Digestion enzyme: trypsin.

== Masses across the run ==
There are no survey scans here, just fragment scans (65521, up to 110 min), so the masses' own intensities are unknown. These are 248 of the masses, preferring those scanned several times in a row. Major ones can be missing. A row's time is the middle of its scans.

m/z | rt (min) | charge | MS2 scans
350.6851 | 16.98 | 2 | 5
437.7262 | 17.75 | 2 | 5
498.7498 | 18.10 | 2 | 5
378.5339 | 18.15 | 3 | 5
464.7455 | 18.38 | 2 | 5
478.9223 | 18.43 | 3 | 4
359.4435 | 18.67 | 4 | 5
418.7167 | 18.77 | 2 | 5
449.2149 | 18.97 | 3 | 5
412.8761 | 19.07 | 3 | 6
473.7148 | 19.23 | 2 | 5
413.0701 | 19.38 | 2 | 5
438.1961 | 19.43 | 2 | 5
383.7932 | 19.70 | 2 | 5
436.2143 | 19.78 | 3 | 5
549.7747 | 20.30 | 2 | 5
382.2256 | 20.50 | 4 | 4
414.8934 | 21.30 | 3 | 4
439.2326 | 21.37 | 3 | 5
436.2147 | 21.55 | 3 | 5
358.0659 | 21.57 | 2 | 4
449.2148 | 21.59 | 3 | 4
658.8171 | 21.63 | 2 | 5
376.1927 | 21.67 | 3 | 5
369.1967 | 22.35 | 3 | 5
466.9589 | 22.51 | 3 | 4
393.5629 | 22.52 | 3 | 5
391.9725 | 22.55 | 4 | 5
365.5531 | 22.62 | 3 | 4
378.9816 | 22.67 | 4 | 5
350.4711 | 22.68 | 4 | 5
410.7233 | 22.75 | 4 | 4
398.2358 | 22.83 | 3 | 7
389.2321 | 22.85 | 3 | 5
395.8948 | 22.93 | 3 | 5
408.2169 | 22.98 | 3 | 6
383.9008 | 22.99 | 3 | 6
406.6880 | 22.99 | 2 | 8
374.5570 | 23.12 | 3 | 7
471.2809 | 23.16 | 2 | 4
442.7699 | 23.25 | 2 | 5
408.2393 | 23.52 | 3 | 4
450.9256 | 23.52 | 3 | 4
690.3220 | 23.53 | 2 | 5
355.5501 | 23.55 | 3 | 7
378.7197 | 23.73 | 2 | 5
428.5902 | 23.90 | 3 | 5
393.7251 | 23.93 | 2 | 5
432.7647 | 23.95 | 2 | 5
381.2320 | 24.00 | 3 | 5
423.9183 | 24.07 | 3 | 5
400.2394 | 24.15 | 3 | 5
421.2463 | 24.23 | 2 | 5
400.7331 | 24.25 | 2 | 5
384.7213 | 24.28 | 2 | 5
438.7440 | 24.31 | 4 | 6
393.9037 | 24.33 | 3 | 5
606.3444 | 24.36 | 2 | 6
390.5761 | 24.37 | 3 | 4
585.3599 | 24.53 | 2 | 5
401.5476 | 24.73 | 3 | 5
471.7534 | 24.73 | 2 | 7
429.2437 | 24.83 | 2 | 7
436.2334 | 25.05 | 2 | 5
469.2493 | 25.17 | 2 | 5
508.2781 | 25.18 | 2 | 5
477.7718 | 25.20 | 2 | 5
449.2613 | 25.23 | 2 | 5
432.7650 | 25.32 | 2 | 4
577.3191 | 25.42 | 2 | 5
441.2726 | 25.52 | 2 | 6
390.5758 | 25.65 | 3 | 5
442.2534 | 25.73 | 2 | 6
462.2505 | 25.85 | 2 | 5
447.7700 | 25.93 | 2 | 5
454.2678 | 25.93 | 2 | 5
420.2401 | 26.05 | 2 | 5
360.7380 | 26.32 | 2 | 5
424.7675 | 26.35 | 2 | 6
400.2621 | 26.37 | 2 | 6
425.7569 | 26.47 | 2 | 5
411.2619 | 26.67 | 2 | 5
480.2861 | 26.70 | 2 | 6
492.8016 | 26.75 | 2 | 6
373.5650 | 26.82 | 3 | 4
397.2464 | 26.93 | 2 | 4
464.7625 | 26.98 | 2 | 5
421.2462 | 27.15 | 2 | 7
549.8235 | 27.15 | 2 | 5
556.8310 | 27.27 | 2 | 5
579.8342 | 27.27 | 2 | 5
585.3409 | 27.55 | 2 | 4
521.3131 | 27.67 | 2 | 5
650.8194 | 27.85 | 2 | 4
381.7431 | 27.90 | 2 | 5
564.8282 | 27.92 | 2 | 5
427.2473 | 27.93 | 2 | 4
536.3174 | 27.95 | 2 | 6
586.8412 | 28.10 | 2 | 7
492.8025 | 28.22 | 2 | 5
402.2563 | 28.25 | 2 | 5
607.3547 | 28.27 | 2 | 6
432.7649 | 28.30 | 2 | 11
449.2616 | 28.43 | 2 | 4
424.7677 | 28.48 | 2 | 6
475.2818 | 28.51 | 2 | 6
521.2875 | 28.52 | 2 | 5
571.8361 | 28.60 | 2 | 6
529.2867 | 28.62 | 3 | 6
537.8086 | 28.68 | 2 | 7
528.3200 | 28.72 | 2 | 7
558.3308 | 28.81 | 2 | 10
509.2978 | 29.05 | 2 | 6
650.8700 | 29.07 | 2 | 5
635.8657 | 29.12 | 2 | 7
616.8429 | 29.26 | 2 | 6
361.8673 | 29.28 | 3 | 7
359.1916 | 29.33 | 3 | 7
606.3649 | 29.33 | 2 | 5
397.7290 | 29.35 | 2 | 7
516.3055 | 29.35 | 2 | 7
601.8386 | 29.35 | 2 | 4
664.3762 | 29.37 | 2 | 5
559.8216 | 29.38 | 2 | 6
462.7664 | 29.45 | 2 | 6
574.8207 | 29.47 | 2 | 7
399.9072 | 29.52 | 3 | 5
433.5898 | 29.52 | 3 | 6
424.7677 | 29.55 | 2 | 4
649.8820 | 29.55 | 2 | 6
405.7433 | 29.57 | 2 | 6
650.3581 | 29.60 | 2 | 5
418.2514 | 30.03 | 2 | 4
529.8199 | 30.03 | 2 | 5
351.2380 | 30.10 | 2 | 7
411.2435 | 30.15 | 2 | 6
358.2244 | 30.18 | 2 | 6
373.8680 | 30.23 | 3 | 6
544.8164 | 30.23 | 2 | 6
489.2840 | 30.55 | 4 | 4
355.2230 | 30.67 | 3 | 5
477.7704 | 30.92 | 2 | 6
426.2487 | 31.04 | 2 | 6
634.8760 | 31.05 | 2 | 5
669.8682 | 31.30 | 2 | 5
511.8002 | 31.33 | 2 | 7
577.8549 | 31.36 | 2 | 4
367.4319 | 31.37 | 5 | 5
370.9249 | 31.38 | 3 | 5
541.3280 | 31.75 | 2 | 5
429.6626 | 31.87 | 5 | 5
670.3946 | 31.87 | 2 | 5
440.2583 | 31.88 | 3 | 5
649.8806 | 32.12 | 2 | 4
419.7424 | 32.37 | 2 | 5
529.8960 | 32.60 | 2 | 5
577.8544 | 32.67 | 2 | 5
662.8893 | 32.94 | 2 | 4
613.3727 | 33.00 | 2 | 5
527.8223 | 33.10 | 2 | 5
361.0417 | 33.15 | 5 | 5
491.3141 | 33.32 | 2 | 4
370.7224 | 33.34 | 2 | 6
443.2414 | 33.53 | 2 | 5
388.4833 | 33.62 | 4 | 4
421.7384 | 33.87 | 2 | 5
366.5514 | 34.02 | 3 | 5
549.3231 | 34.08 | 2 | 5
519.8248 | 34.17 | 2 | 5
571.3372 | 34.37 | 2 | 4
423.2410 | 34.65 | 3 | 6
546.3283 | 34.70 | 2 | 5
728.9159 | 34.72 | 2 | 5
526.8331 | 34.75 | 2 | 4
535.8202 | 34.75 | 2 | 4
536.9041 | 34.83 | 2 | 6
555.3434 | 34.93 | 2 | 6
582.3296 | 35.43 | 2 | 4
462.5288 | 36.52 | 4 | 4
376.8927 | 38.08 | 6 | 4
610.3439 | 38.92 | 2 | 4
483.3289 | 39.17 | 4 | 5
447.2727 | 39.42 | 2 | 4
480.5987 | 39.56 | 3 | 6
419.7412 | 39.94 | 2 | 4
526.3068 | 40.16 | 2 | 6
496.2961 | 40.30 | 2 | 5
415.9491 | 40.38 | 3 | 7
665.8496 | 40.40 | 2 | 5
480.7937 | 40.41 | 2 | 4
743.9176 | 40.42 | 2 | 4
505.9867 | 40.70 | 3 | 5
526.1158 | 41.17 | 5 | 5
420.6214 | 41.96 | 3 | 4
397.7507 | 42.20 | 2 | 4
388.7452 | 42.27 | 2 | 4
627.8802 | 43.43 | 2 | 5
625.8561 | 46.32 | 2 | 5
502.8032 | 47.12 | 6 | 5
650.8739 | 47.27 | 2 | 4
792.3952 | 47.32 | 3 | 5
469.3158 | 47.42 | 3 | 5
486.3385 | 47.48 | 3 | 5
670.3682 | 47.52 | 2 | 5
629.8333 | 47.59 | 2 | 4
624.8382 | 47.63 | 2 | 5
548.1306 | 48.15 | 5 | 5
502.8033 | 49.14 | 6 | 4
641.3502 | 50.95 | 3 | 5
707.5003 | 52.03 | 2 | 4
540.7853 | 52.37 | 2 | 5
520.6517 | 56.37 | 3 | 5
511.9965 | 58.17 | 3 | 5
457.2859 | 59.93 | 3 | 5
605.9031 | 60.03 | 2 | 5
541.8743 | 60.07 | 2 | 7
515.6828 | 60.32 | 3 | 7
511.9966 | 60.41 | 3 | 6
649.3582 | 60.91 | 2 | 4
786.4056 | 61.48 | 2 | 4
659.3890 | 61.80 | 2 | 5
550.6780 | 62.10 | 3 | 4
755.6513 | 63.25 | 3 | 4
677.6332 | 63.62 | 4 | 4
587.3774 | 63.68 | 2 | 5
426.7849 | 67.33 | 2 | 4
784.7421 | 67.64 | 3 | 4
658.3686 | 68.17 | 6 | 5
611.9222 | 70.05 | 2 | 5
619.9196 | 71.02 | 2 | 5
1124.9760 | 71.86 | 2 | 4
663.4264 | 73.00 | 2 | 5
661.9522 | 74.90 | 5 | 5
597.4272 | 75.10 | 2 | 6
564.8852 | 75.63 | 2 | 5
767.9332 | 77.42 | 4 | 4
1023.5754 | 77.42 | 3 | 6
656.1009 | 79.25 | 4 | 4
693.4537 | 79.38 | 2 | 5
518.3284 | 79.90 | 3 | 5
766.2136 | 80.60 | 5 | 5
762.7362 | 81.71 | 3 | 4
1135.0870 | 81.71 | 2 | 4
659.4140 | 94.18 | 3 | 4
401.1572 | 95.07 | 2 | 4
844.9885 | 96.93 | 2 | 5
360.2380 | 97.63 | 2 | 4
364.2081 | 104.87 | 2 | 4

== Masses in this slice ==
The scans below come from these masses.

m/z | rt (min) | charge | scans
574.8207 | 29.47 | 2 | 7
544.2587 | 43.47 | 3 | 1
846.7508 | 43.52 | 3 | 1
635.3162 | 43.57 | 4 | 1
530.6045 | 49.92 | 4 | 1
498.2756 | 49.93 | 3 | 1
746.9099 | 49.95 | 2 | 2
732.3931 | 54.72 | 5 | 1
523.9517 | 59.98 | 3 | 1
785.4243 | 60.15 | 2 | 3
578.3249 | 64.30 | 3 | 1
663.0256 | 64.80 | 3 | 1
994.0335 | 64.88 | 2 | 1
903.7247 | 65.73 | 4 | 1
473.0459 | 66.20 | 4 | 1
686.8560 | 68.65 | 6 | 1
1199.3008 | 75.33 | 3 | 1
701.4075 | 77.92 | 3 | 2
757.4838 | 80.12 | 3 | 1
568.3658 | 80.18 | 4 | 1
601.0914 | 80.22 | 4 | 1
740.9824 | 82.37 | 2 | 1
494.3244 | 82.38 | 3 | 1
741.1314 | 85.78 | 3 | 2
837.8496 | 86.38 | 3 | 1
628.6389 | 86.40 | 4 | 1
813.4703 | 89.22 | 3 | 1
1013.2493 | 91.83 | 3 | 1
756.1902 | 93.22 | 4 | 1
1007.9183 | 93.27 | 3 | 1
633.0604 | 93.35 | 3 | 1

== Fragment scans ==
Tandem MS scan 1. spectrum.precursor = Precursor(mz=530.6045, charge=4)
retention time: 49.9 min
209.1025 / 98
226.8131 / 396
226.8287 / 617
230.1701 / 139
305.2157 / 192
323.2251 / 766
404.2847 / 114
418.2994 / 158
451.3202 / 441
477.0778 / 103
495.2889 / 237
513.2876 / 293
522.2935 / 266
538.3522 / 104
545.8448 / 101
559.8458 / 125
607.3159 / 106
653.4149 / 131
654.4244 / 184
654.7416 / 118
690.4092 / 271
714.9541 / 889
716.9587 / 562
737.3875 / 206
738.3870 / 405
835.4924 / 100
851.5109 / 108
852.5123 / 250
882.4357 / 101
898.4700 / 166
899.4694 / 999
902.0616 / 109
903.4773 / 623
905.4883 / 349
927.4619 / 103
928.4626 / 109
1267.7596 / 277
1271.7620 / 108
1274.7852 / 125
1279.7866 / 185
Labelled peaks: no assignments
Shortlist: none found

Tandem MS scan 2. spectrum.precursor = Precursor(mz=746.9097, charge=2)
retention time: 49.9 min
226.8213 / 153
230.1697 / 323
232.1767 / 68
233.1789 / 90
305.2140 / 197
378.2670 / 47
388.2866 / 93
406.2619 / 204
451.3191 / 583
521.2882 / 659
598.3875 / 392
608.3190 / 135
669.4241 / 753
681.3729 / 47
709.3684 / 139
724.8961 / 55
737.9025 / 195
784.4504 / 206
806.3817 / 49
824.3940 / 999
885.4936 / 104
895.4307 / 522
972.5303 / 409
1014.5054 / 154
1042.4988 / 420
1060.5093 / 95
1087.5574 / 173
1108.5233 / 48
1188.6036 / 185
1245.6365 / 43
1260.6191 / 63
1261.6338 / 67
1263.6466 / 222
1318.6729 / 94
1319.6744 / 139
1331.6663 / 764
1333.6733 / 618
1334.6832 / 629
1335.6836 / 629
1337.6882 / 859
Labelled peaks:
ion	m/z
b_5	824.3940
y_3	669.4241
b_2	521.2882
y_1	451.3191
b_6	895.4307
b_7	1042.4988
y_6	972.5303
y_2	598.3875
y_4	784.4504
b_1	406.2619
whole tag	305.2140
prec-18^2+	737.9025
y_7	1087.5574
a_7	1014.5054
b_4	709.3684
b_3	608.3190
y_5	885.4936
b_5-18	806.3817
a_4	681.3729
a_1	378.2670
Shortlist: {"[TMTpro]-TDSTDAFK[TMTpro]": "99%"}

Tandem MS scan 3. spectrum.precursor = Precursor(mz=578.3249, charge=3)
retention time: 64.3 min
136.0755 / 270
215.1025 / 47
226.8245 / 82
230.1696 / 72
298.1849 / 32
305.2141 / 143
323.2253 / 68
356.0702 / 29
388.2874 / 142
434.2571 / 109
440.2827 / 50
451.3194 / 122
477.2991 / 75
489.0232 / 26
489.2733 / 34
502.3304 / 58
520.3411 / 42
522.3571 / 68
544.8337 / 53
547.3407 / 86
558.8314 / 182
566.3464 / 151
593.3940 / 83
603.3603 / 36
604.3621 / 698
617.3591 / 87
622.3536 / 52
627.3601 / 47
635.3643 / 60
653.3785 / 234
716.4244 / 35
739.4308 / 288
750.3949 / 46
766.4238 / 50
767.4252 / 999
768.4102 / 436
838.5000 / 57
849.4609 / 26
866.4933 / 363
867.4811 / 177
Labelled peaks:
ion	m/z
b_4	767.4252
b_3	604.3621
y_4	768.4102
b_5	866.4933
a_4	739.4308
imm. Y	136.0755
y_3	653.3785
y_5	867.4811
y_2	566.3464
whole tag	305.2141
b_1	434.2571
b_2	547.3407
y_3-18	635.3643
internal-SK[TMTpro]-18	502.3304
a_5	838.5000
internal-VD	215.1025
y_4-18	750.3949
internal-SK[TMTpro]	520.3411
y_5-18	849.4609
Shortlist: {"[TMTpro]-ELGYVVDSK[TMTpro]D": "99%"}

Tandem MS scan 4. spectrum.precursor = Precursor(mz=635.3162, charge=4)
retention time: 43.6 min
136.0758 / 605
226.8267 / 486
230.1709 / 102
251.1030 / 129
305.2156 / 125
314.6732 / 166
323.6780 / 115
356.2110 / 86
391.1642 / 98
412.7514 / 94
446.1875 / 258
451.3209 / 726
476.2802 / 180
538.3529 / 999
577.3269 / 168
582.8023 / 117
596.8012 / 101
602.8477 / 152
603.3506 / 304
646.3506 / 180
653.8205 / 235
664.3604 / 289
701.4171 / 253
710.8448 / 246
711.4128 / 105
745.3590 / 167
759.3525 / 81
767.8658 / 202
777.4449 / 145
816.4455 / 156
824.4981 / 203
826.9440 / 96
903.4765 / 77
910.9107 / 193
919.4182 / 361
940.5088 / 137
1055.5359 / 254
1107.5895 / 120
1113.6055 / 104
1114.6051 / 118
Labelled peaks:
ion	m/z
y_2	538.3529
y_1	451.3209
imm. Y	136.0758
b_14^2+	919.4182
b_4	664.3604
b_7	1055.5359
y_3	701.4171
b_10^2+	710.8448
b_9^2+	653.8205
b_11^2+	767.8658
b_14-17^2+	910.9107
b_2	476.2802
b_4-18	646.3506
b_3	577.3269
y_4	816.4455
b_5	777.4449
b_6	940.5088
internal-YS	251.1030
whole tag	305.2156
b_8^2+	596.8012
b_11-17^2+	759.3525
y_5	903.4765
Shortlist: {"[TMTpro]-GNTSLYDHNNNTSDYSK[TMTpro]": "99%"}

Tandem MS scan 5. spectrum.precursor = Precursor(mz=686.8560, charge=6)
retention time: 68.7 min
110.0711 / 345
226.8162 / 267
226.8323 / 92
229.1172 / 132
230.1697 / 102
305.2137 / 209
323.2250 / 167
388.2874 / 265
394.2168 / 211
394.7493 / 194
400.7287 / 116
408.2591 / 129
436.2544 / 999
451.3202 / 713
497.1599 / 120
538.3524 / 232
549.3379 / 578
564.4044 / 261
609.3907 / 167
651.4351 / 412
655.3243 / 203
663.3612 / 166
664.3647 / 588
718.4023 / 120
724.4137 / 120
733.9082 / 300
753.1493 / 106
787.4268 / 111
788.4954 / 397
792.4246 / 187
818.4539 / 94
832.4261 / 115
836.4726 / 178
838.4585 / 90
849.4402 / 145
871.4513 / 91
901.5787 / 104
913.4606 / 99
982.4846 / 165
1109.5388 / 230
Labelled peaks:
ion	m/z
b_1	436.2544
y_1	451.3202
b_3	664.3647
b_2	549.3379
y_3	651.4351
y_4	788.4954
imm. H	110.0711
y_10^2+	733.9082
y_2	564.4044
whole tag	305.2137
y_4^2+	394.7493
b_4	792.4246
internal-DDK[TMTpro]	663.3612
b_5	849.4402
internal-LD	229.1172
a_1	408.2591
internal-HEDD	497.1599
b_5-17	832.4261
y_5	901.5787
y_13^2+	913.4606
Shortlist: {"[TMTpro]-MLDQGEMDDK[TMTpro]VIAVHEDDPEMAHIHSIK[TMTpro]": "90%"}

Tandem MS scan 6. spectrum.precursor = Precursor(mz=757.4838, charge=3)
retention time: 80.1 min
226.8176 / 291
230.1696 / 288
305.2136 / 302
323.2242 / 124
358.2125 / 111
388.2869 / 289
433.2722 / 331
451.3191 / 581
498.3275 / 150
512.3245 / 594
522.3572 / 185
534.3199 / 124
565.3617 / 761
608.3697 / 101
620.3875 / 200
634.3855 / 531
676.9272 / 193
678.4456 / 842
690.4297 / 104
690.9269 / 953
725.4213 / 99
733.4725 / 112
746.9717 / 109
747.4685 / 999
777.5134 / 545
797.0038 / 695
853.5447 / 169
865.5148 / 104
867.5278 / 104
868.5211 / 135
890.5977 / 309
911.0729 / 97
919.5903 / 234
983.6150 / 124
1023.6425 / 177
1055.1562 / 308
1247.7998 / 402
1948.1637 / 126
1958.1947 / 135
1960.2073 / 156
Labelled peaks:
ion	m/z
b_8^2+	747.4685
b_7^2+	690.9269
y_3	678.4456
y_2	565.3617
b_9^2+	797.0038
b_4^2+	512.3245
y_1	451.3191
y_4	777.5134
b_6^2+	634.3855
y_8	1247.7998
b_1	433.2722
y_5	890.5977
whole tag	305.2136
y_11^2+	919.5903
b_4	1023.6425
b_10^2+	853.5447
b_2	534.3199
internal-PFL	358.2125
y_11-17^2+	911.0729
Shortlist: {"[TMTpro]-QTGK[TMTpro]PFLLVINK[TMTpro]": "99%"}

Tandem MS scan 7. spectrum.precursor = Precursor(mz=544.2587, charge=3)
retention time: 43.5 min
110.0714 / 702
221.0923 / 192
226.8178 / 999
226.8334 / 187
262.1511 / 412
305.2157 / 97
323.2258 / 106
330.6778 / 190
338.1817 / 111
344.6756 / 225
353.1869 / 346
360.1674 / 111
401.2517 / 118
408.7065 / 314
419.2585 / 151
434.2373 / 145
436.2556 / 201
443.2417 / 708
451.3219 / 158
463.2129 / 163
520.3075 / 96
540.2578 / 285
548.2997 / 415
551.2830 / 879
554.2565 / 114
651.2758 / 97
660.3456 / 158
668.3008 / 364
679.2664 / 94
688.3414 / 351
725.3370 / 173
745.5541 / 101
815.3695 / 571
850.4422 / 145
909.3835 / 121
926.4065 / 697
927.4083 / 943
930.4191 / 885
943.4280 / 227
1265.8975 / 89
Labelled peaks:
ion	m/z
b_2	551.2830
imm. H	110.0714
y_7-17	926.4065
y_6	815.3695
y_2	262.1511
y_5	668.3008
b_3	688.3414
b_4^2+	408.7065
y_7	943.4280
b_3^2+	344.6756
b_1	436.2556
y_7-18^2+	463.2129
a_3	660.3456
y_4	554.2565
y_5-17	651.2758
whole tag	305.2157
Shortlist: {"[TMTpro]-MDHQFNYESR": "99%"}

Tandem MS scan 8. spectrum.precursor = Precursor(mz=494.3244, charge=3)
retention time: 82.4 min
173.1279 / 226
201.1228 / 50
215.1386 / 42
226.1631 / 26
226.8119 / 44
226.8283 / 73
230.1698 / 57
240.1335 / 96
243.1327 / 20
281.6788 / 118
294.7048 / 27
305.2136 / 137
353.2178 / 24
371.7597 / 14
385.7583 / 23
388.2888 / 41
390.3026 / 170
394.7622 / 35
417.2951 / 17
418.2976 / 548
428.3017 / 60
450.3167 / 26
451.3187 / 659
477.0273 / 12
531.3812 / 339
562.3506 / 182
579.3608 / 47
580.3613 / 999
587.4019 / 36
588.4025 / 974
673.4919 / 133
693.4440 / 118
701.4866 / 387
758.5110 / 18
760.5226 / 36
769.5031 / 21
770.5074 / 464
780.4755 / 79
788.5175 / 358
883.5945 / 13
Labelled peaks:
ion	m/z
y_2	580.3613
b_3	588.4025
y_1	451.3187
b_1	418.2976
b_5-18	770.5074
b_4	701.4866
b_5	788.5175
b_2	531.3812
internal-LS-28	173.1279
y_2-18	562.3506
a_1	390.3026
whole tag	305.2136
a_4	673.4919
y_3	693.4440
y_2-18^2+	281.6788
y_4	780.4755
internal-LS	201.1228
internal-IE-28	215.1386
a_5	760.5226
y_1^2+	226.1631
internal-IE	243.1327
b_6-18	883.5945
Shortlist: {"[TMTpro]-ILGLSIEK[TMTpro]": "99%"}

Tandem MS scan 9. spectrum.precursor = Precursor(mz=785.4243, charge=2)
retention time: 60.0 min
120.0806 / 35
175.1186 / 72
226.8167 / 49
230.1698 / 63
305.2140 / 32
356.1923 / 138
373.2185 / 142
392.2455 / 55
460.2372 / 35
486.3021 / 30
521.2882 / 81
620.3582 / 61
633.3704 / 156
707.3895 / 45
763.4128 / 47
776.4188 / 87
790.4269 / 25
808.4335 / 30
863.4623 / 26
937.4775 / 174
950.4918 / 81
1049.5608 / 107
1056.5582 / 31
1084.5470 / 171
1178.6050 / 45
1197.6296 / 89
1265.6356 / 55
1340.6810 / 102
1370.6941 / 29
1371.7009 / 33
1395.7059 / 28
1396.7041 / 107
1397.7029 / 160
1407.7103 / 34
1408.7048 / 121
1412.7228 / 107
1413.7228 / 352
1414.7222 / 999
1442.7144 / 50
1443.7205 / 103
Labelled peaks:
ion	m/z
b_6	937.4775
b_7	1084.5470
y_5	633.3704
y_3	373.2185
y_3-17	356.1923
y_9	1049.5608
b_8	1197.6296
prec-18^2+	776.4188
b_2	521.2882
y_8	950.4918
y_1	175.1186
b_3	620.3582
b_1	392.2455
y_10	1178.6050
b_4	707.3895
imm. F	120.0806
whole tag	305.2140
a_7	1056.5582
y_4	486.3021
b_5	808.4335
y_7	863.4623
b_5-18	790.4269
Shortlist: {"[TMTpro]-SQ[Deamidated]VSTEFIPTR": "99%"}

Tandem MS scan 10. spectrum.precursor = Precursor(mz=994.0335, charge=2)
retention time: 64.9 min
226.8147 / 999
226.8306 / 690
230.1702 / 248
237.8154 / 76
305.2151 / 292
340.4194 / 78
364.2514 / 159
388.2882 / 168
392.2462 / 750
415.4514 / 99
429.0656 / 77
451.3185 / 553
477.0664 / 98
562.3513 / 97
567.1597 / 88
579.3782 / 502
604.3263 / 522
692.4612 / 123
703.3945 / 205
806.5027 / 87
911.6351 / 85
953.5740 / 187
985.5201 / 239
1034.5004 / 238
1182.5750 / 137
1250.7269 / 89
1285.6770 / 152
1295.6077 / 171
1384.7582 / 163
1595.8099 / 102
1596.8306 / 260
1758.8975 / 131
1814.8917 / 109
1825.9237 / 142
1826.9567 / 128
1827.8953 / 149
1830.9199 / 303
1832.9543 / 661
Labelled peaks:
ion	m/z
b_1	392.2462
y_1	451.3185
b_3	604.3263
y_2	579.3782
whole tag	305.2151
prec-17^2+	985.5201
b_7	1034.5004
b_4	703.3945
y_5	953.5740
b_9	1295.6077
a_1	364.2514
y_3	692.4612
y_11	1595.8099
y_2-17	562.3513
y_4	806.5027
Shortlist: {"[TMTpro]-SPDVSEDFNIQK[TMTpro]": "99%"}

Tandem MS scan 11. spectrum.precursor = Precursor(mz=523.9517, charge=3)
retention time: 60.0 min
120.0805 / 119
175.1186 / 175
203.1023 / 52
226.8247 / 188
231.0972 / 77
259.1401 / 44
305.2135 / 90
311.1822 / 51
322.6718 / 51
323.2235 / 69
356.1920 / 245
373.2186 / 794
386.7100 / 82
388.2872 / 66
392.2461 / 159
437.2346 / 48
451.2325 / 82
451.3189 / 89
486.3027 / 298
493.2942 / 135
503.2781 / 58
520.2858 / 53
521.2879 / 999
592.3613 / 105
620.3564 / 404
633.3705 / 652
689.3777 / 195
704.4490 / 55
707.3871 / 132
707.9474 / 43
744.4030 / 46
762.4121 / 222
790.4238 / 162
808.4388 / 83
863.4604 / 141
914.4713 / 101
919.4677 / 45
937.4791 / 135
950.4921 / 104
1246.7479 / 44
The same neutral mass as scan 9, in a different charge state and at about the same time. Shared peaks include that scan's b_5, b_6, y_1, y_3, y_4, y_5, y_7 and y_8.
Labelled peaks:
ion	m/z
b_2	521.2879
y_3	373.2186
y_5	633.3705
b_3	620.3564
y_4	486.3027
y_3-17	356.1920
y_6	762.4121
b_4-18	689.3777
y_1	175.1186
b_5-18	790.4238
b_1	392.2461
y_7	863.4604
a_2	493.2942
b_6	937.4791
b_4	707.3871
imm. F	120.0805
a_3	592.3613
y_8	950.4921
whole tag	305.2135
b_5	808.4388
internal-TE	231.0972
b_2-18	503.2781
internal-TE-28	203.1023
y_6-18	744.4030
b_6-18	919.4677
y_2-17	259.1401
Shortlist: {"[TMTpro]-SQ[Deamidated]VSTEFIPTR": "99%"}

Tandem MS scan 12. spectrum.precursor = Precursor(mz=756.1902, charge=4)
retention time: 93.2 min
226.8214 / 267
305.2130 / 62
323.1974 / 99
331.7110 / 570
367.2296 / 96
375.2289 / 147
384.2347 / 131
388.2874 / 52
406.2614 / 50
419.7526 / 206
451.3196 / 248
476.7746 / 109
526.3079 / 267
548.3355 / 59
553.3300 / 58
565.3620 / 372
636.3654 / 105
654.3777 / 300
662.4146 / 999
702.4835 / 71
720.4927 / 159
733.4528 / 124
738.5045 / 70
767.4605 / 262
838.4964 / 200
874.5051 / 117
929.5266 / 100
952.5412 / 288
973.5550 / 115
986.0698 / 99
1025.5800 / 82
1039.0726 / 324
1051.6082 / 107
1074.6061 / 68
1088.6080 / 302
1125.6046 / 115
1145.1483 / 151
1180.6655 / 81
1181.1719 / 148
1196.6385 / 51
Labelled peaks:
ion	m/z
y_3	662.4146
y_3^2+	331.7110
y_2	565.3620
b_16^2+	1039.0726
b_17^2+	1088.6080
b_3	654.3777
b_6	952.5412
b_4	767.4605
y_1	451.3196
b_5	838.4964
b_18^2+	1145.1483
b_19^2+ iso1	1181.1719
y_4	733.4528
b_13^2+	874.5051
b_15^2+	973.5550
b_7	1051.6082
b_3-18	636.3654
y_14^2+	929.5266
y_3-17^2+	323.1974
y_15^2+	986.0698
y_4^2+	367.2296
b_19^2+	1180.6655
whole tag	305.2130
y_2-17	548.3355
b_2	553.3300
b_1	406.2614
Shortlist: {"[TMTpro]-TFTIANVIADLQRPTMVLAPNK[TMTpro]": "99%"}

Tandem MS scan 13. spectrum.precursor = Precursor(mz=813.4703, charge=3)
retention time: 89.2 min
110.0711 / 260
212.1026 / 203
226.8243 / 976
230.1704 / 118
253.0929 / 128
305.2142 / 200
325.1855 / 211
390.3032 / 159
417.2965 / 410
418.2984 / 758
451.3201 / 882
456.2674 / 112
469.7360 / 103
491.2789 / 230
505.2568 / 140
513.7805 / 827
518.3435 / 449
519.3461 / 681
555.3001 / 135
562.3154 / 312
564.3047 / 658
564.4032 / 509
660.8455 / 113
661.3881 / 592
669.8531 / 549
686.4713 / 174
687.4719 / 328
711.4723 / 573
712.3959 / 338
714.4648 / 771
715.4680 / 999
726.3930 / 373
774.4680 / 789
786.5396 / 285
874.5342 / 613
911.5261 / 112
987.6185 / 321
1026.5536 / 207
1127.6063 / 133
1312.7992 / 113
Labelled peaks:
ion	m/z
y_1	451.3201
b_7^2+	513.7805
b_5	774.4680
b_8^2+	564.3047
y_4	874.5342
b_4	661.3881
y_3	711.4723
b_10^2+	669.8531
y_2	564.4032
b_11^2+	726.3930
y_5	987.6185
b_3	562.3154
imm. H	110.0711
b_2	491.2789
internal-PNI	325.1855
b_7	1026.5536
internal-PN	212.1026
whole tag	305.2142
b_8-18^2+	555.3001
b_8	1127.6063
internal-HD	253.0929
b_10-18^2+	660.8455
b_6^2+	456.2674
b_6	911.5261
Shortlist: {"[TMTpro]-ADAVLHDTPNILYFIK[TMTpro]": "99%"}

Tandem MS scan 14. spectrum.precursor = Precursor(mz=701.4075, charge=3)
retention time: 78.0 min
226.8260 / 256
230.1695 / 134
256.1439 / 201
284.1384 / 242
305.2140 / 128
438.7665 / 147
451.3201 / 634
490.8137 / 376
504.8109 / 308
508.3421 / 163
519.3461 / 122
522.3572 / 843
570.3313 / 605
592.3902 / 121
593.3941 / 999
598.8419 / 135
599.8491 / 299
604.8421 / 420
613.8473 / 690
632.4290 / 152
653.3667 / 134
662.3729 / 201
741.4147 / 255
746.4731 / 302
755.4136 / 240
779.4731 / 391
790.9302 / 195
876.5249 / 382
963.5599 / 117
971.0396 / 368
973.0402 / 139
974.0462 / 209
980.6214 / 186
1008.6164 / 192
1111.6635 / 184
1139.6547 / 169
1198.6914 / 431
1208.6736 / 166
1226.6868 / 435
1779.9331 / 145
Labelled peaks:
ion	m/z
y_3	593.3941
y_2	522.3572
b_8^2+	613.8473
y_1	451.3201
b_7^2+	570.3313
b_8	1226.6868
a_8	1198.6914
b_8-18^2+	604.8421
y_4	779.4731
y_5	876.5249
b_6^2+	504.8109
internal-PW	284.1384
b_10^2+	755.4136
b_9^2+	662.3729
internal-PW-28	256.1439
b_11^2+	790.9302
b_6	1008.6164
a_6	980.6214
a_7	1111.6635
b_7	1139.6547
b_8-18	1208.6736
y_5^2+	438.7665
b_9-18^2+	653.3667
whole tag	305.2140
y_6	963.5599
Shortlist: {"[TMTpro]-RYLGTIMSPWAAK[TMTpro]": "99%"}

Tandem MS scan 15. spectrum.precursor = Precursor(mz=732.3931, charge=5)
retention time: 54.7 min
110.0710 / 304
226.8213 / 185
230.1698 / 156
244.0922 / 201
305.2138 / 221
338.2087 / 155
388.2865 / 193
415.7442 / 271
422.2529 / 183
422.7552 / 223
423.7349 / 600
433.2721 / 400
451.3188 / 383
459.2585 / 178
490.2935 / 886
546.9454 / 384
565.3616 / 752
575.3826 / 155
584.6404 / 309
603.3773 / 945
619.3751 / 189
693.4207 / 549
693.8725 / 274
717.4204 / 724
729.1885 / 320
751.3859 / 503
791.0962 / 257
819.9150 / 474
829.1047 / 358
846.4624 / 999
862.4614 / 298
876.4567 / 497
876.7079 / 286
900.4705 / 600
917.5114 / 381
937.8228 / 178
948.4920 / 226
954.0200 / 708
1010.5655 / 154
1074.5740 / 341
Labelled peaks:
ion	m/z
b_5	846.4624
b_3	603.3773
b_2	490.2935
y_2	565.3616
b_4	717.4204
b_12^2+	954.0200
y_18^3+	900.4705
y_3	693.4207
y_10^2+	751.3859
y_12^2+	876.4567
y_11^2+	819.9150
b_1	433.2721
y_11^3+	546.9454
y_1	451.3188
y_5	917.5114
y_16^3+	829.1047
b_7	1074.5740
y_12^3+	584.6404
imm. H	110.0710
y_9^2+	693.8725
y_4^2+	415.7442
whole tag	305.2138
internal-NE	244.0922
internal-DAK[TMTpro]	619.3751
y_5^2+	459.2585
a_3	575.3826
b_13^2+	1010.5655
Shortlist: {"[TMTpro]-QGLNEIDVDAK[TMTpro]DIHDNQQVSHQNK[TMTpro]": "99%"}

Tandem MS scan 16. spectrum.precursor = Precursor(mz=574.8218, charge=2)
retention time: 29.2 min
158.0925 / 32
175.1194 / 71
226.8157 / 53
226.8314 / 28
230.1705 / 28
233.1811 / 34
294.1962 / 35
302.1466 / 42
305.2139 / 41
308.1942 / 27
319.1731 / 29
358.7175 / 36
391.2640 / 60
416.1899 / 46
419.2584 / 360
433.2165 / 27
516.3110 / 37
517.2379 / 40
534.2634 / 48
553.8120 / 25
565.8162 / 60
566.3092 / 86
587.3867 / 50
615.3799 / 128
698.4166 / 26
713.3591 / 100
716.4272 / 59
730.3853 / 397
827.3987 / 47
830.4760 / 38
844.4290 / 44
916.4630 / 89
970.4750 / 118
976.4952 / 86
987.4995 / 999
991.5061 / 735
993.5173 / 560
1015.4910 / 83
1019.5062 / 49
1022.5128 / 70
Labelled peaks:
ion	m/z
y_7	730.3853
b_1	419.2584
b_3	615.3799
y_7-17	713.3591
prec-17^2+	566.3092
y_1	175.1194
prec-18^2+	565.8162
a_1	391.2640
b_4	716.4272
a_3	587.3867
y_5	534.2634
y_4-17	416.1899
y_3-17	302.1466
whole tag	305.2139
y_5-17	517.2379
b_5	830.4760
b_2	516.3110
y_1-17	158.0925
y_3	319.1731
y_4	433.2165
b_4-18	698.4166
Shortlist: {"[TMTpro]-NPVTNSGR": "99%"}

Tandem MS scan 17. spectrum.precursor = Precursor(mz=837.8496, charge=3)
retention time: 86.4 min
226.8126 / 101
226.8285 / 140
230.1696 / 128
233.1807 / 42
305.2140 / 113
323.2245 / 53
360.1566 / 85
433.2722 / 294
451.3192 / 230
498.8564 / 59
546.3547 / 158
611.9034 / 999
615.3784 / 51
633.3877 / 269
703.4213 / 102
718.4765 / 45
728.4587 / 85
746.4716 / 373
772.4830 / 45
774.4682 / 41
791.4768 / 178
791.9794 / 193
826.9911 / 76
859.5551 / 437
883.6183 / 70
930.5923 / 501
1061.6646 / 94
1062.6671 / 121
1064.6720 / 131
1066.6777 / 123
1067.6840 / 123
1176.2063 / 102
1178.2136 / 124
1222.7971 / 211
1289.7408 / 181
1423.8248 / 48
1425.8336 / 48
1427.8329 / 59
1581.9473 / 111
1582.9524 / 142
Labelled peaks:
ion	m/z
y_5^2+	611.9034
b_6	930.5923
b_5	859.5551
b_4	746.4716
b_1	433.2722
b_3	633.3877
y_1	451.3192
y_5	1222.7971
y_8^2+ iso1	791.9794
b_9	1289.7408
y_8^2+	791.4768
b_2	546.3547
y_8 iso1	1582.9524
whole tag	305.2140
y_8	1581.9473
internal-PFD	360.1566
b_4-18	728.4587
y_9^2+	826.9911
y_2	883.6183
y_3^2+	498.8564
b_3-18	615.3784
internal-PELK[TMTpro]	772.4830
a_4	718.4765
Shortlist: {"[TMTpro]-QLSLLAPFDPELK[TMTpro]K[TMTpro]": "99%"}

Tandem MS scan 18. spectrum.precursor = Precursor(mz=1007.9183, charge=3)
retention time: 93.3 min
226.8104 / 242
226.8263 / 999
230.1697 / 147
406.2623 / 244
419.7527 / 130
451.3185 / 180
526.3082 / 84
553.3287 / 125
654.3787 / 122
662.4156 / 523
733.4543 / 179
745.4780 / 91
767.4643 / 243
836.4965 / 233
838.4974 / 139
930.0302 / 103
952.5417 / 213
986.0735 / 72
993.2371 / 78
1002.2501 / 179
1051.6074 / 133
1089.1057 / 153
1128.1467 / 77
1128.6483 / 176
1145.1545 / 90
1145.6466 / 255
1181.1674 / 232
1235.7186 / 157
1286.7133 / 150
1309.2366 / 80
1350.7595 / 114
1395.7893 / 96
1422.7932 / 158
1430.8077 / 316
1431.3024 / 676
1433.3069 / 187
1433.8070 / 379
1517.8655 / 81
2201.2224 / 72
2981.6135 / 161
The same neutral mass as scan 12, in a different charge state and at about the same time. The peaks in common include that scan's b_5, b_6, b_7, b_18^2+, y_1, y_3, y_4 and y_15^2+.
Labelled peaks:
ion	m/z
y_3	662.4156
b_1	406.2623
b_4	767.4643
y_12^2+	836.4965
b_6	952.5417
y_1	451.3185
y_4	733.4543
prec-17^3+	1002.2501
y_18^2+ iso1	1128.6483
b_9	1235.7186
b_5	838.4974
b_7	1051.6074
b_2	553.3287
b_3	654.3787
b_10	1350.7595
b_18^2+	1145.1545
y_18^2+	1128.1467
y_15^2+	986.0735
Shortlist: {"[TMTpro]-TFTIANVIADLQRPTMVLAPNK[TMTpro]": "99%"}

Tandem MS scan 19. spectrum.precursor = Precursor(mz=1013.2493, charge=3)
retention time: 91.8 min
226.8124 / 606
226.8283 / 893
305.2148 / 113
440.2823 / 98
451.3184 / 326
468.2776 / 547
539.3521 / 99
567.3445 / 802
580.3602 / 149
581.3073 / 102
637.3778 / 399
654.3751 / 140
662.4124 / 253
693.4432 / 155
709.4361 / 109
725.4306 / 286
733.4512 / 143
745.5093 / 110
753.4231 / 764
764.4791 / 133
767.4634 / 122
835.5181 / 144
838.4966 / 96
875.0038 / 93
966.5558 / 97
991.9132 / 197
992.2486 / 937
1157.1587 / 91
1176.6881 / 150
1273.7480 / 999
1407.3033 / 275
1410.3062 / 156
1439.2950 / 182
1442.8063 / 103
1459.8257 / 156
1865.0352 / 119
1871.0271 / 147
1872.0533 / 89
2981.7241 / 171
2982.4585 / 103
Compared with scan 18, the neutral mass is about 15.99 Da heavier. Recurring here: that scan's b_3, b_4, b_5, y_1, y_3 and y_4.
Labelled peaks:
ion	m/z
y_1	451.3184
y_3	662.4124
prec-64^3+	991.9132
y_4	733.4512
b_3	654.3751
b_4	767.4634
whole tag	305.2148
b_5	838.4966
Shortlist: {"[TMTpro]-TFTIANVIADLQRPTM[Oxidation]VLAPNK[TMTpro]": "90%"}
Probable co-eluting peptide: [TMTpro]-YVWPPLMAAIEK[TMTpro] (2+, m/z 1013.59): b_2 567.3445, y_2 580.3602, y_3 693.4432, b_3 753.4231, y_4 764.4791, y_5 835.5181, y_6 966.5558, y_8 1176.6881, y_9 1273.7480, y_10 1459.8257

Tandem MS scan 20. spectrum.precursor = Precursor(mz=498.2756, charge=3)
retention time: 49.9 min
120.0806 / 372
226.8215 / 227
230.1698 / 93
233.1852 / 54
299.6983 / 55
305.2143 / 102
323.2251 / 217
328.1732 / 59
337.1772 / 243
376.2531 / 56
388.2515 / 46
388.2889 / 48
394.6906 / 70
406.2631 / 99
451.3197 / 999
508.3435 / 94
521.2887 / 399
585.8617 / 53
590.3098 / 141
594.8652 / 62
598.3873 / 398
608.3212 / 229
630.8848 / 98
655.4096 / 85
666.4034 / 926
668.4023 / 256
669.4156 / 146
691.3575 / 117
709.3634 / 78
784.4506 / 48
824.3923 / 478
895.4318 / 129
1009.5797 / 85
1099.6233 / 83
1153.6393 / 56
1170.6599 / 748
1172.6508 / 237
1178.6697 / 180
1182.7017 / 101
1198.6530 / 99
Same neutral mass as scan 2, at another charge and at about the same time. The peaks in common include scan 2's b_2, b_3, b_4, b_5, b_6, y_1, y_2 and y_4.
Labelled peaks:
ion	m/z
y_1	451.3197
b_5	824.3923
b_2	521.2887
y_2	598.3873
imm. F	120.0806
b_3	608.3212
b_3-18	590.3098
b_6	895.4318
b_4-18	691.3575
whole tag	305.2143
b_1	406.2631
b_4	709.3634
y_2^2+	299.6983
y_4	784.4506
Shortlist: {"[TMTpro]-TDSTDAFK[TMTpro]": "99%"}

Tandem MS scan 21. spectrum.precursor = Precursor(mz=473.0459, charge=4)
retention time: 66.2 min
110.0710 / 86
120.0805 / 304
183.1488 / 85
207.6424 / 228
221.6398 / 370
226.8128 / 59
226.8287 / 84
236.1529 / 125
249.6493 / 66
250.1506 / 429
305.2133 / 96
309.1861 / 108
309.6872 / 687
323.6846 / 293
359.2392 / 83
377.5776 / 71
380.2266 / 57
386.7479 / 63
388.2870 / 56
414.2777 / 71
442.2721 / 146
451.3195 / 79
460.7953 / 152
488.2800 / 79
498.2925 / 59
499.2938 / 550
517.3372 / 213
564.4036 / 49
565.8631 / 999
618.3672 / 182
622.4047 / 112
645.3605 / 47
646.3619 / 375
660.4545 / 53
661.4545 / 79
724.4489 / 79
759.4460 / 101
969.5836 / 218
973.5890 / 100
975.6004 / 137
Labelled peaks:
ion	m/z
y_7^2+	565.8631
b_2	499.2938
b_2^2+	250.1506
b_3	646.3619
b_1^2+	221.6398
imm. F	120.0805
b_3^2+	323.6846
b_6	969.5836
y_6^2+	517.3372
a_3	618.3672
y_5^2+	460.7953
b_1	442.2721
y_8^2+	622.4047
b_4	759.4460
whole tag	305.2133
imm. H	110.0710
y_3	359.2392
y_10^2+	724.4489
y_4	488.2800
y_7^3+	377.5776
a_1	414.2777
b_4^2+	380.2266
Shortlist: {"[TMTpro]-HGFLPLK[TMTpro]EIAR": "99%"}

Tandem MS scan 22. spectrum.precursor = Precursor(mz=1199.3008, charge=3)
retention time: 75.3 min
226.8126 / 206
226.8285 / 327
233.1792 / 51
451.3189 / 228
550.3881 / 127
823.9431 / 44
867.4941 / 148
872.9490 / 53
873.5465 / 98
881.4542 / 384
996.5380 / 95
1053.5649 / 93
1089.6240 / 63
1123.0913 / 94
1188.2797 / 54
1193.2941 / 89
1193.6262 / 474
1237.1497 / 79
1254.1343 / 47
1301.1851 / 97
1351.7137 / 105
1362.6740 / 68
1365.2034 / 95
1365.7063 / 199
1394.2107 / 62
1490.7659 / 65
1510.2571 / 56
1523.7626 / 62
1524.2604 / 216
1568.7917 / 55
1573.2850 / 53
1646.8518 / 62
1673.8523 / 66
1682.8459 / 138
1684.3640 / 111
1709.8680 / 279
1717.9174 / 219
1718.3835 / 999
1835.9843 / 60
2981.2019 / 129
Labelled peaks:
ion	m/z
prec-17^3+	1193.6262
b_13^2+	881.4542
y_1	451.3189
y_24-17^2+	1524.2604
b_21^2+ iso1	1365.7063
y_5	867.4941
y_2	550.3881
y_9	1351.7137
b_5	873.5465
b_21^2+	1365.2034
y_6	996.5380
b_17^2+	1123.0913
y_15^2+	1053.5649
prec-18^3+	1193.2941
b_11	1490.7659
b_7	1089.6240
b_12	1646.8518
b_24^2+	1523.7626
b_25^2+	1573.2850
b_13-17^2+	872.9490
y_19^2+	1254.1343
b_12^2+	823.9431
Shortlist: {"[TMTpro]-RAVIESENSAERDQLLENLQEGMEVK[TMTpro]": "90%"}

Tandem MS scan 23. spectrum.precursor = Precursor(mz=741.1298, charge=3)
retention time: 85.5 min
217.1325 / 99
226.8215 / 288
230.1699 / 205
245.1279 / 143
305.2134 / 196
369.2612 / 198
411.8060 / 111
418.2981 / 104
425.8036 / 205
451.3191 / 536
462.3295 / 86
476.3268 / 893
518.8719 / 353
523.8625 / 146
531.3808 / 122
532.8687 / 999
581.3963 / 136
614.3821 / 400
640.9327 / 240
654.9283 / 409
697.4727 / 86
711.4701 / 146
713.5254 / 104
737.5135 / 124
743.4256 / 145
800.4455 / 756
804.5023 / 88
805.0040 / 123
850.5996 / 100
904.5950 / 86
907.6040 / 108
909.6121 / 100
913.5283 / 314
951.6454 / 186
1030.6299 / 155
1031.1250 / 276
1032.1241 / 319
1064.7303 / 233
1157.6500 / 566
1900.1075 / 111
Labelled peaks:
ion	m/z
b_4^2+	532.8687
b_3^2+	476.3268
y_4	800.4455
y_7	1157.6500
y_1	451.3191
b_6^2+	654.9283
y_2	614.3821
y_5	913.5283
b_4	1064.7303
b_2^2+	425.8036
b_1^2+	369.2612
whole tag	305.2134
b_3	951.6454
b_4-18^2+	523.8625
b_7^2+	711.4701
y_3	743.4256
internal-PF	245.1279
b_5^2+	581.3963
b_1	737.5135
b_9^2+ iso1	805.0040
b_2	850.5996
internal-PF-28	217.1325
b_9^2+	804.5023
Shortlist: {"[TMTpro]-K[TMTpro]ITLPFLGEYK[TMTpro]": "99%"}

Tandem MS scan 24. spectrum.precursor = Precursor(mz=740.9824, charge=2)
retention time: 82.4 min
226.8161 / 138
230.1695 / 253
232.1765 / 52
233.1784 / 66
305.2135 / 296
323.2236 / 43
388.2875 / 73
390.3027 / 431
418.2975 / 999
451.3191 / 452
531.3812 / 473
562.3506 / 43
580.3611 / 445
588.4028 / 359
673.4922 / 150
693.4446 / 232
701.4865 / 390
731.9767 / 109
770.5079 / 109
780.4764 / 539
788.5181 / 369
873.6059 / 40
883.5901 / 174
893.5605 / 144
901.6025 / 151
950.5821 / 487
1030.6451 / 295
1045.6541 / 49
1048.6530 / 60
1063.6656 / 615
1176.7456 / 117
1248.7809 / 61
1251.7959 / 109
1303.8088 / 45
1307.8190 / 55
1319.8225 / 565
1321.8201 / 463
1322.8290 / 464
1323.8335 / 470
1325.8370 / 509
The same neutral mass as scan 8, in a different charge state and at about the same time. The peaks in common include that scan's b_2, b_3, b_4, b_5, y_1, y_2, y_3 and y_4.
Labelled peaks:
ion	m/z
b_1	418.2975
y_7	1063.6656
y_4	780.4764
y_6	950.5821
b_2	531.3812
y_1	451.3191
y_2	580.3611
a_1	390.3027
b_4	701.4865
b_5	788.5181
b_3	588.4028
whole tag	305.2135
b_7	1030.6451
y_3	693.4446
b_6-18	883.5901
b_6	901.6025
a_4	673.4922
y_5	893.5605
prec-18^2+	731.9767
b_5-18	770.5079
y_7-18	1045.6541
y_2-18	562.3506
a_6	873.6059
Shortlist: {"[TMTpro]-ILGLSIEK[TMTpro]": "99%"}

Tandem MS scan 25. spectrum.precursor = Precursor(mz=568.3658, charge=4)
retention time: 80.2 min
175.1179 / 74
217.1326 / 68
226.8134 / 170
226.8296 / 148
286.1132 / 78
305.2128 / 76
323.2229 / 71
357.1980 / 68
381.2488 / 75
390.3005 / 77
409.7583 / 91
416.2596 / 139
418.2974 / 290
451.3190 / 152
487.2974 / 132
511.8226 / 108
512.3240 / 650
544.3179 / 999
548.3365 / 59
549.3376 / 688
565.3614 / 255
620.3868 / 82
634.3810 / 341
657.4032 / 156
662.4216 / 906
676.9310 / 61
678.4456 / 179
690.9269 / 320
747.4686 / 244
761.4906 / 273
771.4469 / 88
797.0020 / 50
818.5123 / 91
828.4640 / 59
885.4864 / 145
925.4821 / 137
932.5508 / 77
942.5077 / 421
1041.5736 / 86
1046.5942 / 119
The same neutral mass as scan 6, at another charge and at about the same time. Shared peaks include scan 6's b_4^2+, b_6^2+, b_7^2+, b_8^2+, b_9^2+, y_1, y_2 and y_3.
Labelled peaks:
ion	m/z
b_4^2+	512.3240
b_6^2+	634.3810
b_7^2+	690.9269
y_2	565.3614
b_8^2+	747.4686
y_3	678.4456
y_1	451.3190
whole tag	305.2128
y_2-17	548.3365
b_9^2+	797.0020
Shortlist: {"[TMTpro]-QTGK[TMTpro]PFLLVINK[TMTpro]": "99%"}
Probable co-eluting peptide: [TMTpro]-IMLVGGGNIGAGLAR (3+, m/z 568.34): y_1 175.1179, y_4 416.2596, y_5 487.2974, y_6 544.3179, b_2 549.3376, y_7 657.4032, b_3 662.4216, b_4 761.4906, y_8 771.4469, b_5 818.5123, y_9 828.4640, y_10 885.4864, b_7 932.5508, y_11 942.5077, y_12 1041.5736, b_8 1046.5942

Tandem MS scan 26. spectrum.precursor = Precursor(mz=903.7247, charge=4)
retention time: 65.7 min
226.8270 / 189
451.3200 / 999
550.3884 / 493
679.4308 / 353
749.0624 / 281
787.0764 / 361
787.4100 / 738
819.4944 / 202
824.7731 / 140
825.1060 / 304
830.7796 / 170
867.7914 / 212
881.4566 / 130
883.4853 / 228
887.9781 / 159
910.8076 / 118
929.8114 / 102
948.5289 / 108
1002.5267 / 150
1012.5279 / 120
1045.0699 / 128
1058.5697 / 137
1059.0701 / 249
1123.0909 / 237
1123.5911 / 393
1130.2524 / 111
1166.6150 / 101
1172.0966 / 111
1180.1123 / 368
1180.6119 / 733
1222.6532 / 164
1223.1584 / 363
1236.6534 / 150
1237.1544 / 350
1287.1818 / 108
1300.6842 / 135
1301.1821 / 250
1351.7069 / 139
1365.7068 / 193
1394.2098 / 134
Relative to scan 22, the neutral mass is about 15.99 Da heavier. The peaks in common include scan 22's b_13^2+, b_17^2+, y_1 and y_2. Shifted by that mass: scan 22's y_5 to 883.4853, y_6 to 1012.5279.
Labelled peaks:
ion	m/z
y_1	451.3200
b_18^3+ iso1	787.4100
b_18^2+ iso1	1180.6119
y_2	550.3884
b_17^2+ iso1	1123.5911
b_18^2+	1180.1123
b_18^3+	787.0764
y_3	679.4308
b_19^2+ iso1	1237.1544
b_19^3+ iso1	825.1060
b_17^3+	749.0624
b_20^2+ iso1	1301.1821
b_16^2+ iso1	1059.0701
b_17^2+	1123.0909
y_5	883.4853
y_5-64	819.4944
b_19^2+	1236.6534
b_19^3+	824.7731
b_16^2+	1058.5697
b_20^2+	1300.6842
b_13^2+	881.4566
y_6	1012.5279
y_6-64	948.5289
Shortlist: {"[TMTpro]-RAVIESENSAERDQLLENLQEGM[Oxidation]EVK[TMTpro]": "90%"}

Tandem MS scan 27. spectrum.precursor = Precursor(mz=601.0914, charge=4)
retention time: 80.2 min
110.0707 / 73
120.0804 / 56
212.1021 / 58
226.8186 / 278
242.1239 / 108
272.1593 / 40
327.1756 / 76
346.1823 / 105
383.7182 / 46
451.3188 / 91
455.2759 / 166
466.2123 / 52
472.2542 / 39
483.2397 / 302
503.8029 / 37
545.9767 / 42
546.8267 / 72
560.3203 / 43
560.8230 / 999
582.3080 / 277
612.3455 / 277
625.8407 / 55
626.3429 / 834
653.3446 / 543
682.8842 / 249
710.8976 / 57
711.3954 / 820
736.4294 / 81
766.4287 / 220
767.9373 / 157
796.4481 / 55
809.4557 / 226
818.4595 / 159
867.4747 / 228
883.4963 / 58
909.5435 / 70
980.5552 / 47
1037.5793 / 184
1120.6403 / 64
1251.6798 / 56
Labelled peaks:
ion	m/z
b_7^2+	560.8230
b_8^2+	626.3429
b_10^2+	711.3954
y_6	653.3446
y_4	483.2397
y_5	582.3080
b_9^2+	682.8842
y_8	867.4747
b_12-18^2+	809.4557
y_7	766.4287
y_10	1037.5793
b_5^2+	455.2759
b_12^2+	818.4595
b_11^2+	767.9373
y_4^2+	242.1239
y_3	346.1823
y_6^2+	327.1756
imm. H	110.0707
b_5	909.5435
b_7	1120.6403
internal-PN	212.1021
b_8	1251.6798
imm. F	120.0804
y_4-17	466.2123
y_9	980.5552
y_7^2+	383.7182
internal-GLT	272.1593
internal-IFPN	472.2542
b_6^2+	503.8029
Shortlist: {"[TMTpro]-RSTIFPNMIGLTIAVHNGR": "99%"}

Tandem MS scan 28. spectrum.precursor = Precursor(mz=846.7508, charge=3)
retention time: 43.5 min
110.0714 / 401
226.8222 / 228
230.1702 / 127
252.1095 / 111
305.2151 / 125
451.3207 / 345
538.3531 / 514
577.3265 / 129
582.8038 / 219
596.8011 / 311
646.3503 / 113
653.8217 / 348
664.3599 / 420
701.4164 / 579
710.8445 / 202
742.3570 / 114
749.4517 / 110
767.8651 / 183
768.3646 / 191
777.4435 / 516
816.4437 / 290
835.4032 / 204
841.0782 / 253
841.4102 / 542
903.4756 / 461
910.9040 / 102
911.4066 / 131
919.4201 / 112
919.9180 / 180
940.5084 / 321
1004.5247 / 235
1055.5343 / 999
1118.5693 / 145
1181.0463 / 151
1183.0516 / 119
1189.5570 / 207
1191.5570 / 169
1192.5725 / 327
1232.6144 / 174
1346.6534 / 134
The same neutral mass as scan 4, in a different charge state and at about the same time. Shared peaks include that scan's b_10^2+, b_11^2+, b_14^2+, y_1, y_2, y_3, y_4 and y_5.
Labelled peaks:
ion	m/z
b_7	1055.5343
y_3	701.4164
prec-17^3+ iso1	841.4102
b_5	777.4435
y_2	538.3531
y_5	903.4756
b_4	664.3599
imm. H	110.0714
b_9^2+	653.8217
y_1	451.3207
b_6	940.5084
b_8^2+	596.8011
y_4	816.4437
prec-17^3+	841.0782
y_6	1004.5247
b_10^2+	710.8445
b_11^2+ iso1	768.3646
b_11^2+	767.8651
b_14^2+ iso1	919.9180
y_8	1232.6144
y_7	1118.5693
y_9	1346.6534
b_14-17^2+ iso1	911.4066
b_3	577.3265
whole tag	305.2151
y_10^2+	742.3570
b_4-18	646.3503
b_14^2+	919.4201
internal-HN	252.1095
a_5	749.4517
b_14-17^2+	910.9040
Shortlist: {"[TMTpro]-GNTSLYDHNNNTSDYSK[TMTpro]": "99%"}

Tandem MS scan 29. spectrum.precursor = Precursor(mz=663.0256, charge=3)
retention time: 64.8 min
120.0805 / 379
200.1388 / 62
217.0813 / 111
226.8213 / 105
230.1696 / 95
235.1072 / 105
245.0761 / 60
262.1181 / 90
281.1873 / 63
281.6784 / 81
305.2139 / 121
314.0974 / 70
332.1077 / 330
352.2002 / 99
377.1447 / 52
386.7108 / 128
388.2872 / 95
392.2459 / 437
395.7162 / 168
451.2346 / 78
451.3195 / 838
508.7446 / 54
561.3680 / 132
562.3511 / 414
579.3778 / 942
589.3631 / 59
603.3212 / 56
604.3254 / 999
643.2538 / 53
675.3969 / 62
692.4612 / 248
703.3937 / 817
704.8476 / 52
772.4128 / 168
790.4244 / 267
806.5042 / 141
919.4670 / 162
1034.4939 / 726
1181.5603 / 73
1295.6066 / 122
The same neutral mass as scan 10, in a different charge state and at about the same time. Shared peaks include scan 10's b_3, b_4, b_7, b_9, y_1, y_2, y_3 and y_4.
Labelled peaks:
ion	m/z
b_3	604.3254
y_2	579.3778
y_1	451.3195
b_4	703.3937
b_7	1034.4939
b_1	392.2459
y_2-17	562.3511
imm. F	120.0805
internal-SED	332.1077
b_5	790.4244
y_3	692.4612
b_5-18	772.4128
b_6	919.4670
y_4	806.5042
y_2-18	561.3680
b_9	1295.6066
whole tag	305.2139
internal-SE	217.0813
internal-FN	262.1181
y_2-17^2+	281.6784
b_8	1181.5603
internal-SED-18	314.0974
a_4	675.3969
internal-ED	245.0761
internal-PDVSED	643.2538
internal-DFN	377.1447
Shortlist: {"[TMTpro]-SPDVSEDFNIQK[TMTpro]": "99%"}

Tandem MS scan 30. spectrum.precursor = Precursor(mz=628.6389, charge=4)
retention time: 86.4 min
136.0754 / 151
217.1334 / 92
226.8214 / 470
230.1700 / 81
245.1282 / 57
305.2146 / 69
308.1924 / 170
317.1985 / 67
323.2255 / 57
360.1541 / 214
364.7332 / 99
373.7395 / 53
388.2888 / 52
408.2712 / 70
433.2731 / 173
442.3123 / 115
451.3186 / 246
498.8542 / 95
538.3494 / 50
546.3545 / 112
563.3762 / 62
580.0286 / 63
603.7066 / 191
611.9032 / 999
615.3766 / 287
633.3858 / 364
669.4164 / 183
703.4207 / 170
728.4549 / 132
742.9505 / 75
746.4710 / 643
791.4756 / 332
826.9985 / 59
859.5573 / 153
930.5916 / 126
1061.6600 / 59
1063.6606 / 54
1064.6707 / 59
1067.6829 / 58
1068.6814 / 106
Same neutral mass as scan 17, at another charge and at about the same time. The peaks in common include scan 17's b_4, b_5, b_6, y_1, y_3^2+, y_5^2+, y_8^2+ and y_9^2+.
Labelled peaks:
ion	m/z
y_5^2+	611.9032
b_4	746.4710
b_3	633.3858
y_8^2+	791.4756
b_3-18	615.3766
y_1	451.3186
internal-PFD	360.1541
y_6^2+	669.4164
b_1	433.2731
b_5	859.5573
b_4-18	728.4549
b_6	930.5916
y_2^2+	442.3123
b_2	546.3545
y_3^2+	498.8542
internal-PF-28	217.1334
y_7^2+	742.9505
y_5^3+	408.2712
whole tag	305.2146
y_4^2+	563.3762
y_9^2+	826.9985
internal-PF	245.1282
Shortlist: {"[TMTpro]-QLSLLAPFDPELK[TMTpro]K[TMTpro]": "99%"}

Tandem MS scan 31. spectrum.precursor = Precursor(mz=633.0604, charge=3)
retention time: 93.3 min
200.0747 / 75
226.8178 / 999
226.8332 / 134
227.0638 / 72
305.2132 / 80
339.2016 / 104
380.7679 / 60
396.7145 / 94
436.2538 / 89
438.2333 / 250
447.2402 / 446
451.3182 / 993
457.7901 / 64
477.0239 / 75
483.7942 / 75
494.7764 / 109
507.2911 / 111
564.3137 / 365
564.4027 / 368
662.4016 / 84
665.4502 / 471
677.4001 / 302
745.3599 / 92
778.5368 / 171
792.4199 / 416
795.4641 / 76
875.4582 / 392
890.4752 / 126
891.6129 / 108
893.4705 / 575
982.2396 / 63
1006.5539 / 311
Labelled peaks:
ion	m/z
y_1	451.3182
b_6	893.4705
y_3	665.4502
b_5	792.4199
b_6-18	875.4582
y_2	564.4027
b_3	564.3137
b_7	1006.5539
b_4	677.4001
y_4	778.5368
b_2	507.2911
y_5	891.6129
b_1	436.2538
whole tag	305.2132
y_4-18^2+	380.7679
Shortlist: {"[TMTpro]-MAGLDTLLLTIK[TMTpro]": "99%"}

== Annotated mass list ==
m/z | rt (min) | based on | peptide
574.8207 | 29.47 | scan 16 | [TMTpro]-NPVTNSGR
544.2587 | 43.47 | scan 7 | [TMTpro]-MDHQFNYESR
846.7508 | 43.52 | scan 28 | [TMTpro]-GNTSLYDHNNNTSDYSK[TMTpro]
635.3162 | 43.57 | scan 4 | [TMTpro]-GNTSLYDHNNNTSDYSK[TMTpro]
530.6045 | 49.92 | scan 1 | unknown
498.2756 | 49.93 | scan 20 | [TMTpro]-TDSTDAFK[TMTpro]
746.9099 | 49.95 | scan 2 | [TMTpro]-TDSTDAFK[TMTpro]
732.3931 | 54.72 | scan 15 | [TMTpro]-QGLNEIDVDAK[TMTpro]DIHDNQQVSHQNK[TMTpro]
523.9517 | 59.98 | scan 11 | [TMTpro]-SQ[Deamidated]VSTEFIPTR
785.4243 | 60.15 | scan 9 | [TMTpro]-SQ[Deamidated]VSTEFIPTR
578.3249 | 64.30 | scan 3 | [TMTpro]-ELGYVVDSK[TMTpro]D
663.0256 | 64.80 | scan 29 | [TMTpro]-SPDVSEDFNIQK[TMTpro]
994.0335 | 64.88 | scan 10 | [TMTpro]-SPDVSEDFNIQK[TMTpro]
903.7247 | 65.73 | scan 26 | [TMTpro]-RAVIESENSAERDQLLENLQEGM[Oxidation]EVK[TMTpro]
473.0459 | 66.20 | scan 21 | [TMTpro]-HGFLPLK[TMTpro]EIAR
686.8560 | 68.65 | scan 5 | [TMTpro]-MLDQGEMDDK[TMTpro]VIAVHEDDPEMAHIHSIK[TMTpro]
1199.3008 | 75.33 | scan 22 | [TMTpro]-RAVIESENSAERDQLLENLQEGMEVK[TMTpro]
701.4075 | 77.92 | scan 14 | [TMTpro]-RYLGTIMSPWAAK[TMTpro]
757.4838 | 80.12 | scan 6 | [TMTpro]-QTGK[TMTpro]PFLLVINK[TMTpro]
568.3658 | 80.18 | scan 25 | [TMTpro]-QTGK[TMTpro]PFLLVINK[TMTpro]
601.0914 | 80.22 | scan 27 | [TMTpro]-RSTIFPNMIGLTIAVHNGR
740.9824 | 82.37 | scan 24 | [TMTpro]-ILGLSIEK[TMTpro]
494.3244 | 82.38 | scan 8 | [TMTpro]-ILGLSIEK[TMTpro]
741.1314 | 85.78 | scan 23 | [TMTpro]-K[TMTpro]ITLPFLGEYK[TMTpro]
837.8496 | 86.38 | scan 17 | [TMTpro]-QLSLLAPFDPELK[TMTpro]K[TMTpro]
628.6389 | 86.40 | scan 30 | [TMTpro]-QLSLLAPFDPELK[TMTpro]K[TMTpro]
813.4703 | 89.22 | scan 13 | [TMTpro]-ADAVLHDTPNILYFIK[TMTpro]
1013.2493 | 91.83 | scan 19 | [TMTpro]-TFTIANVIADLQRPTM[Oxidation]VLAPNK[TMTpro]
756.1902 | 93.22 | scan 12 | [TMTpro]-TFTIANVIADLQRPTMVLAPNK[TMTpro]
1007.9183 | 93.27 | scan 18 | [TMTpro]-TFTIANVIADLQRPTMVLAPNK[TMTpro]
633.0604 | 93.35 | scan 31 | [TMTpro]-MAGLDTLLLTIK[TMTpro]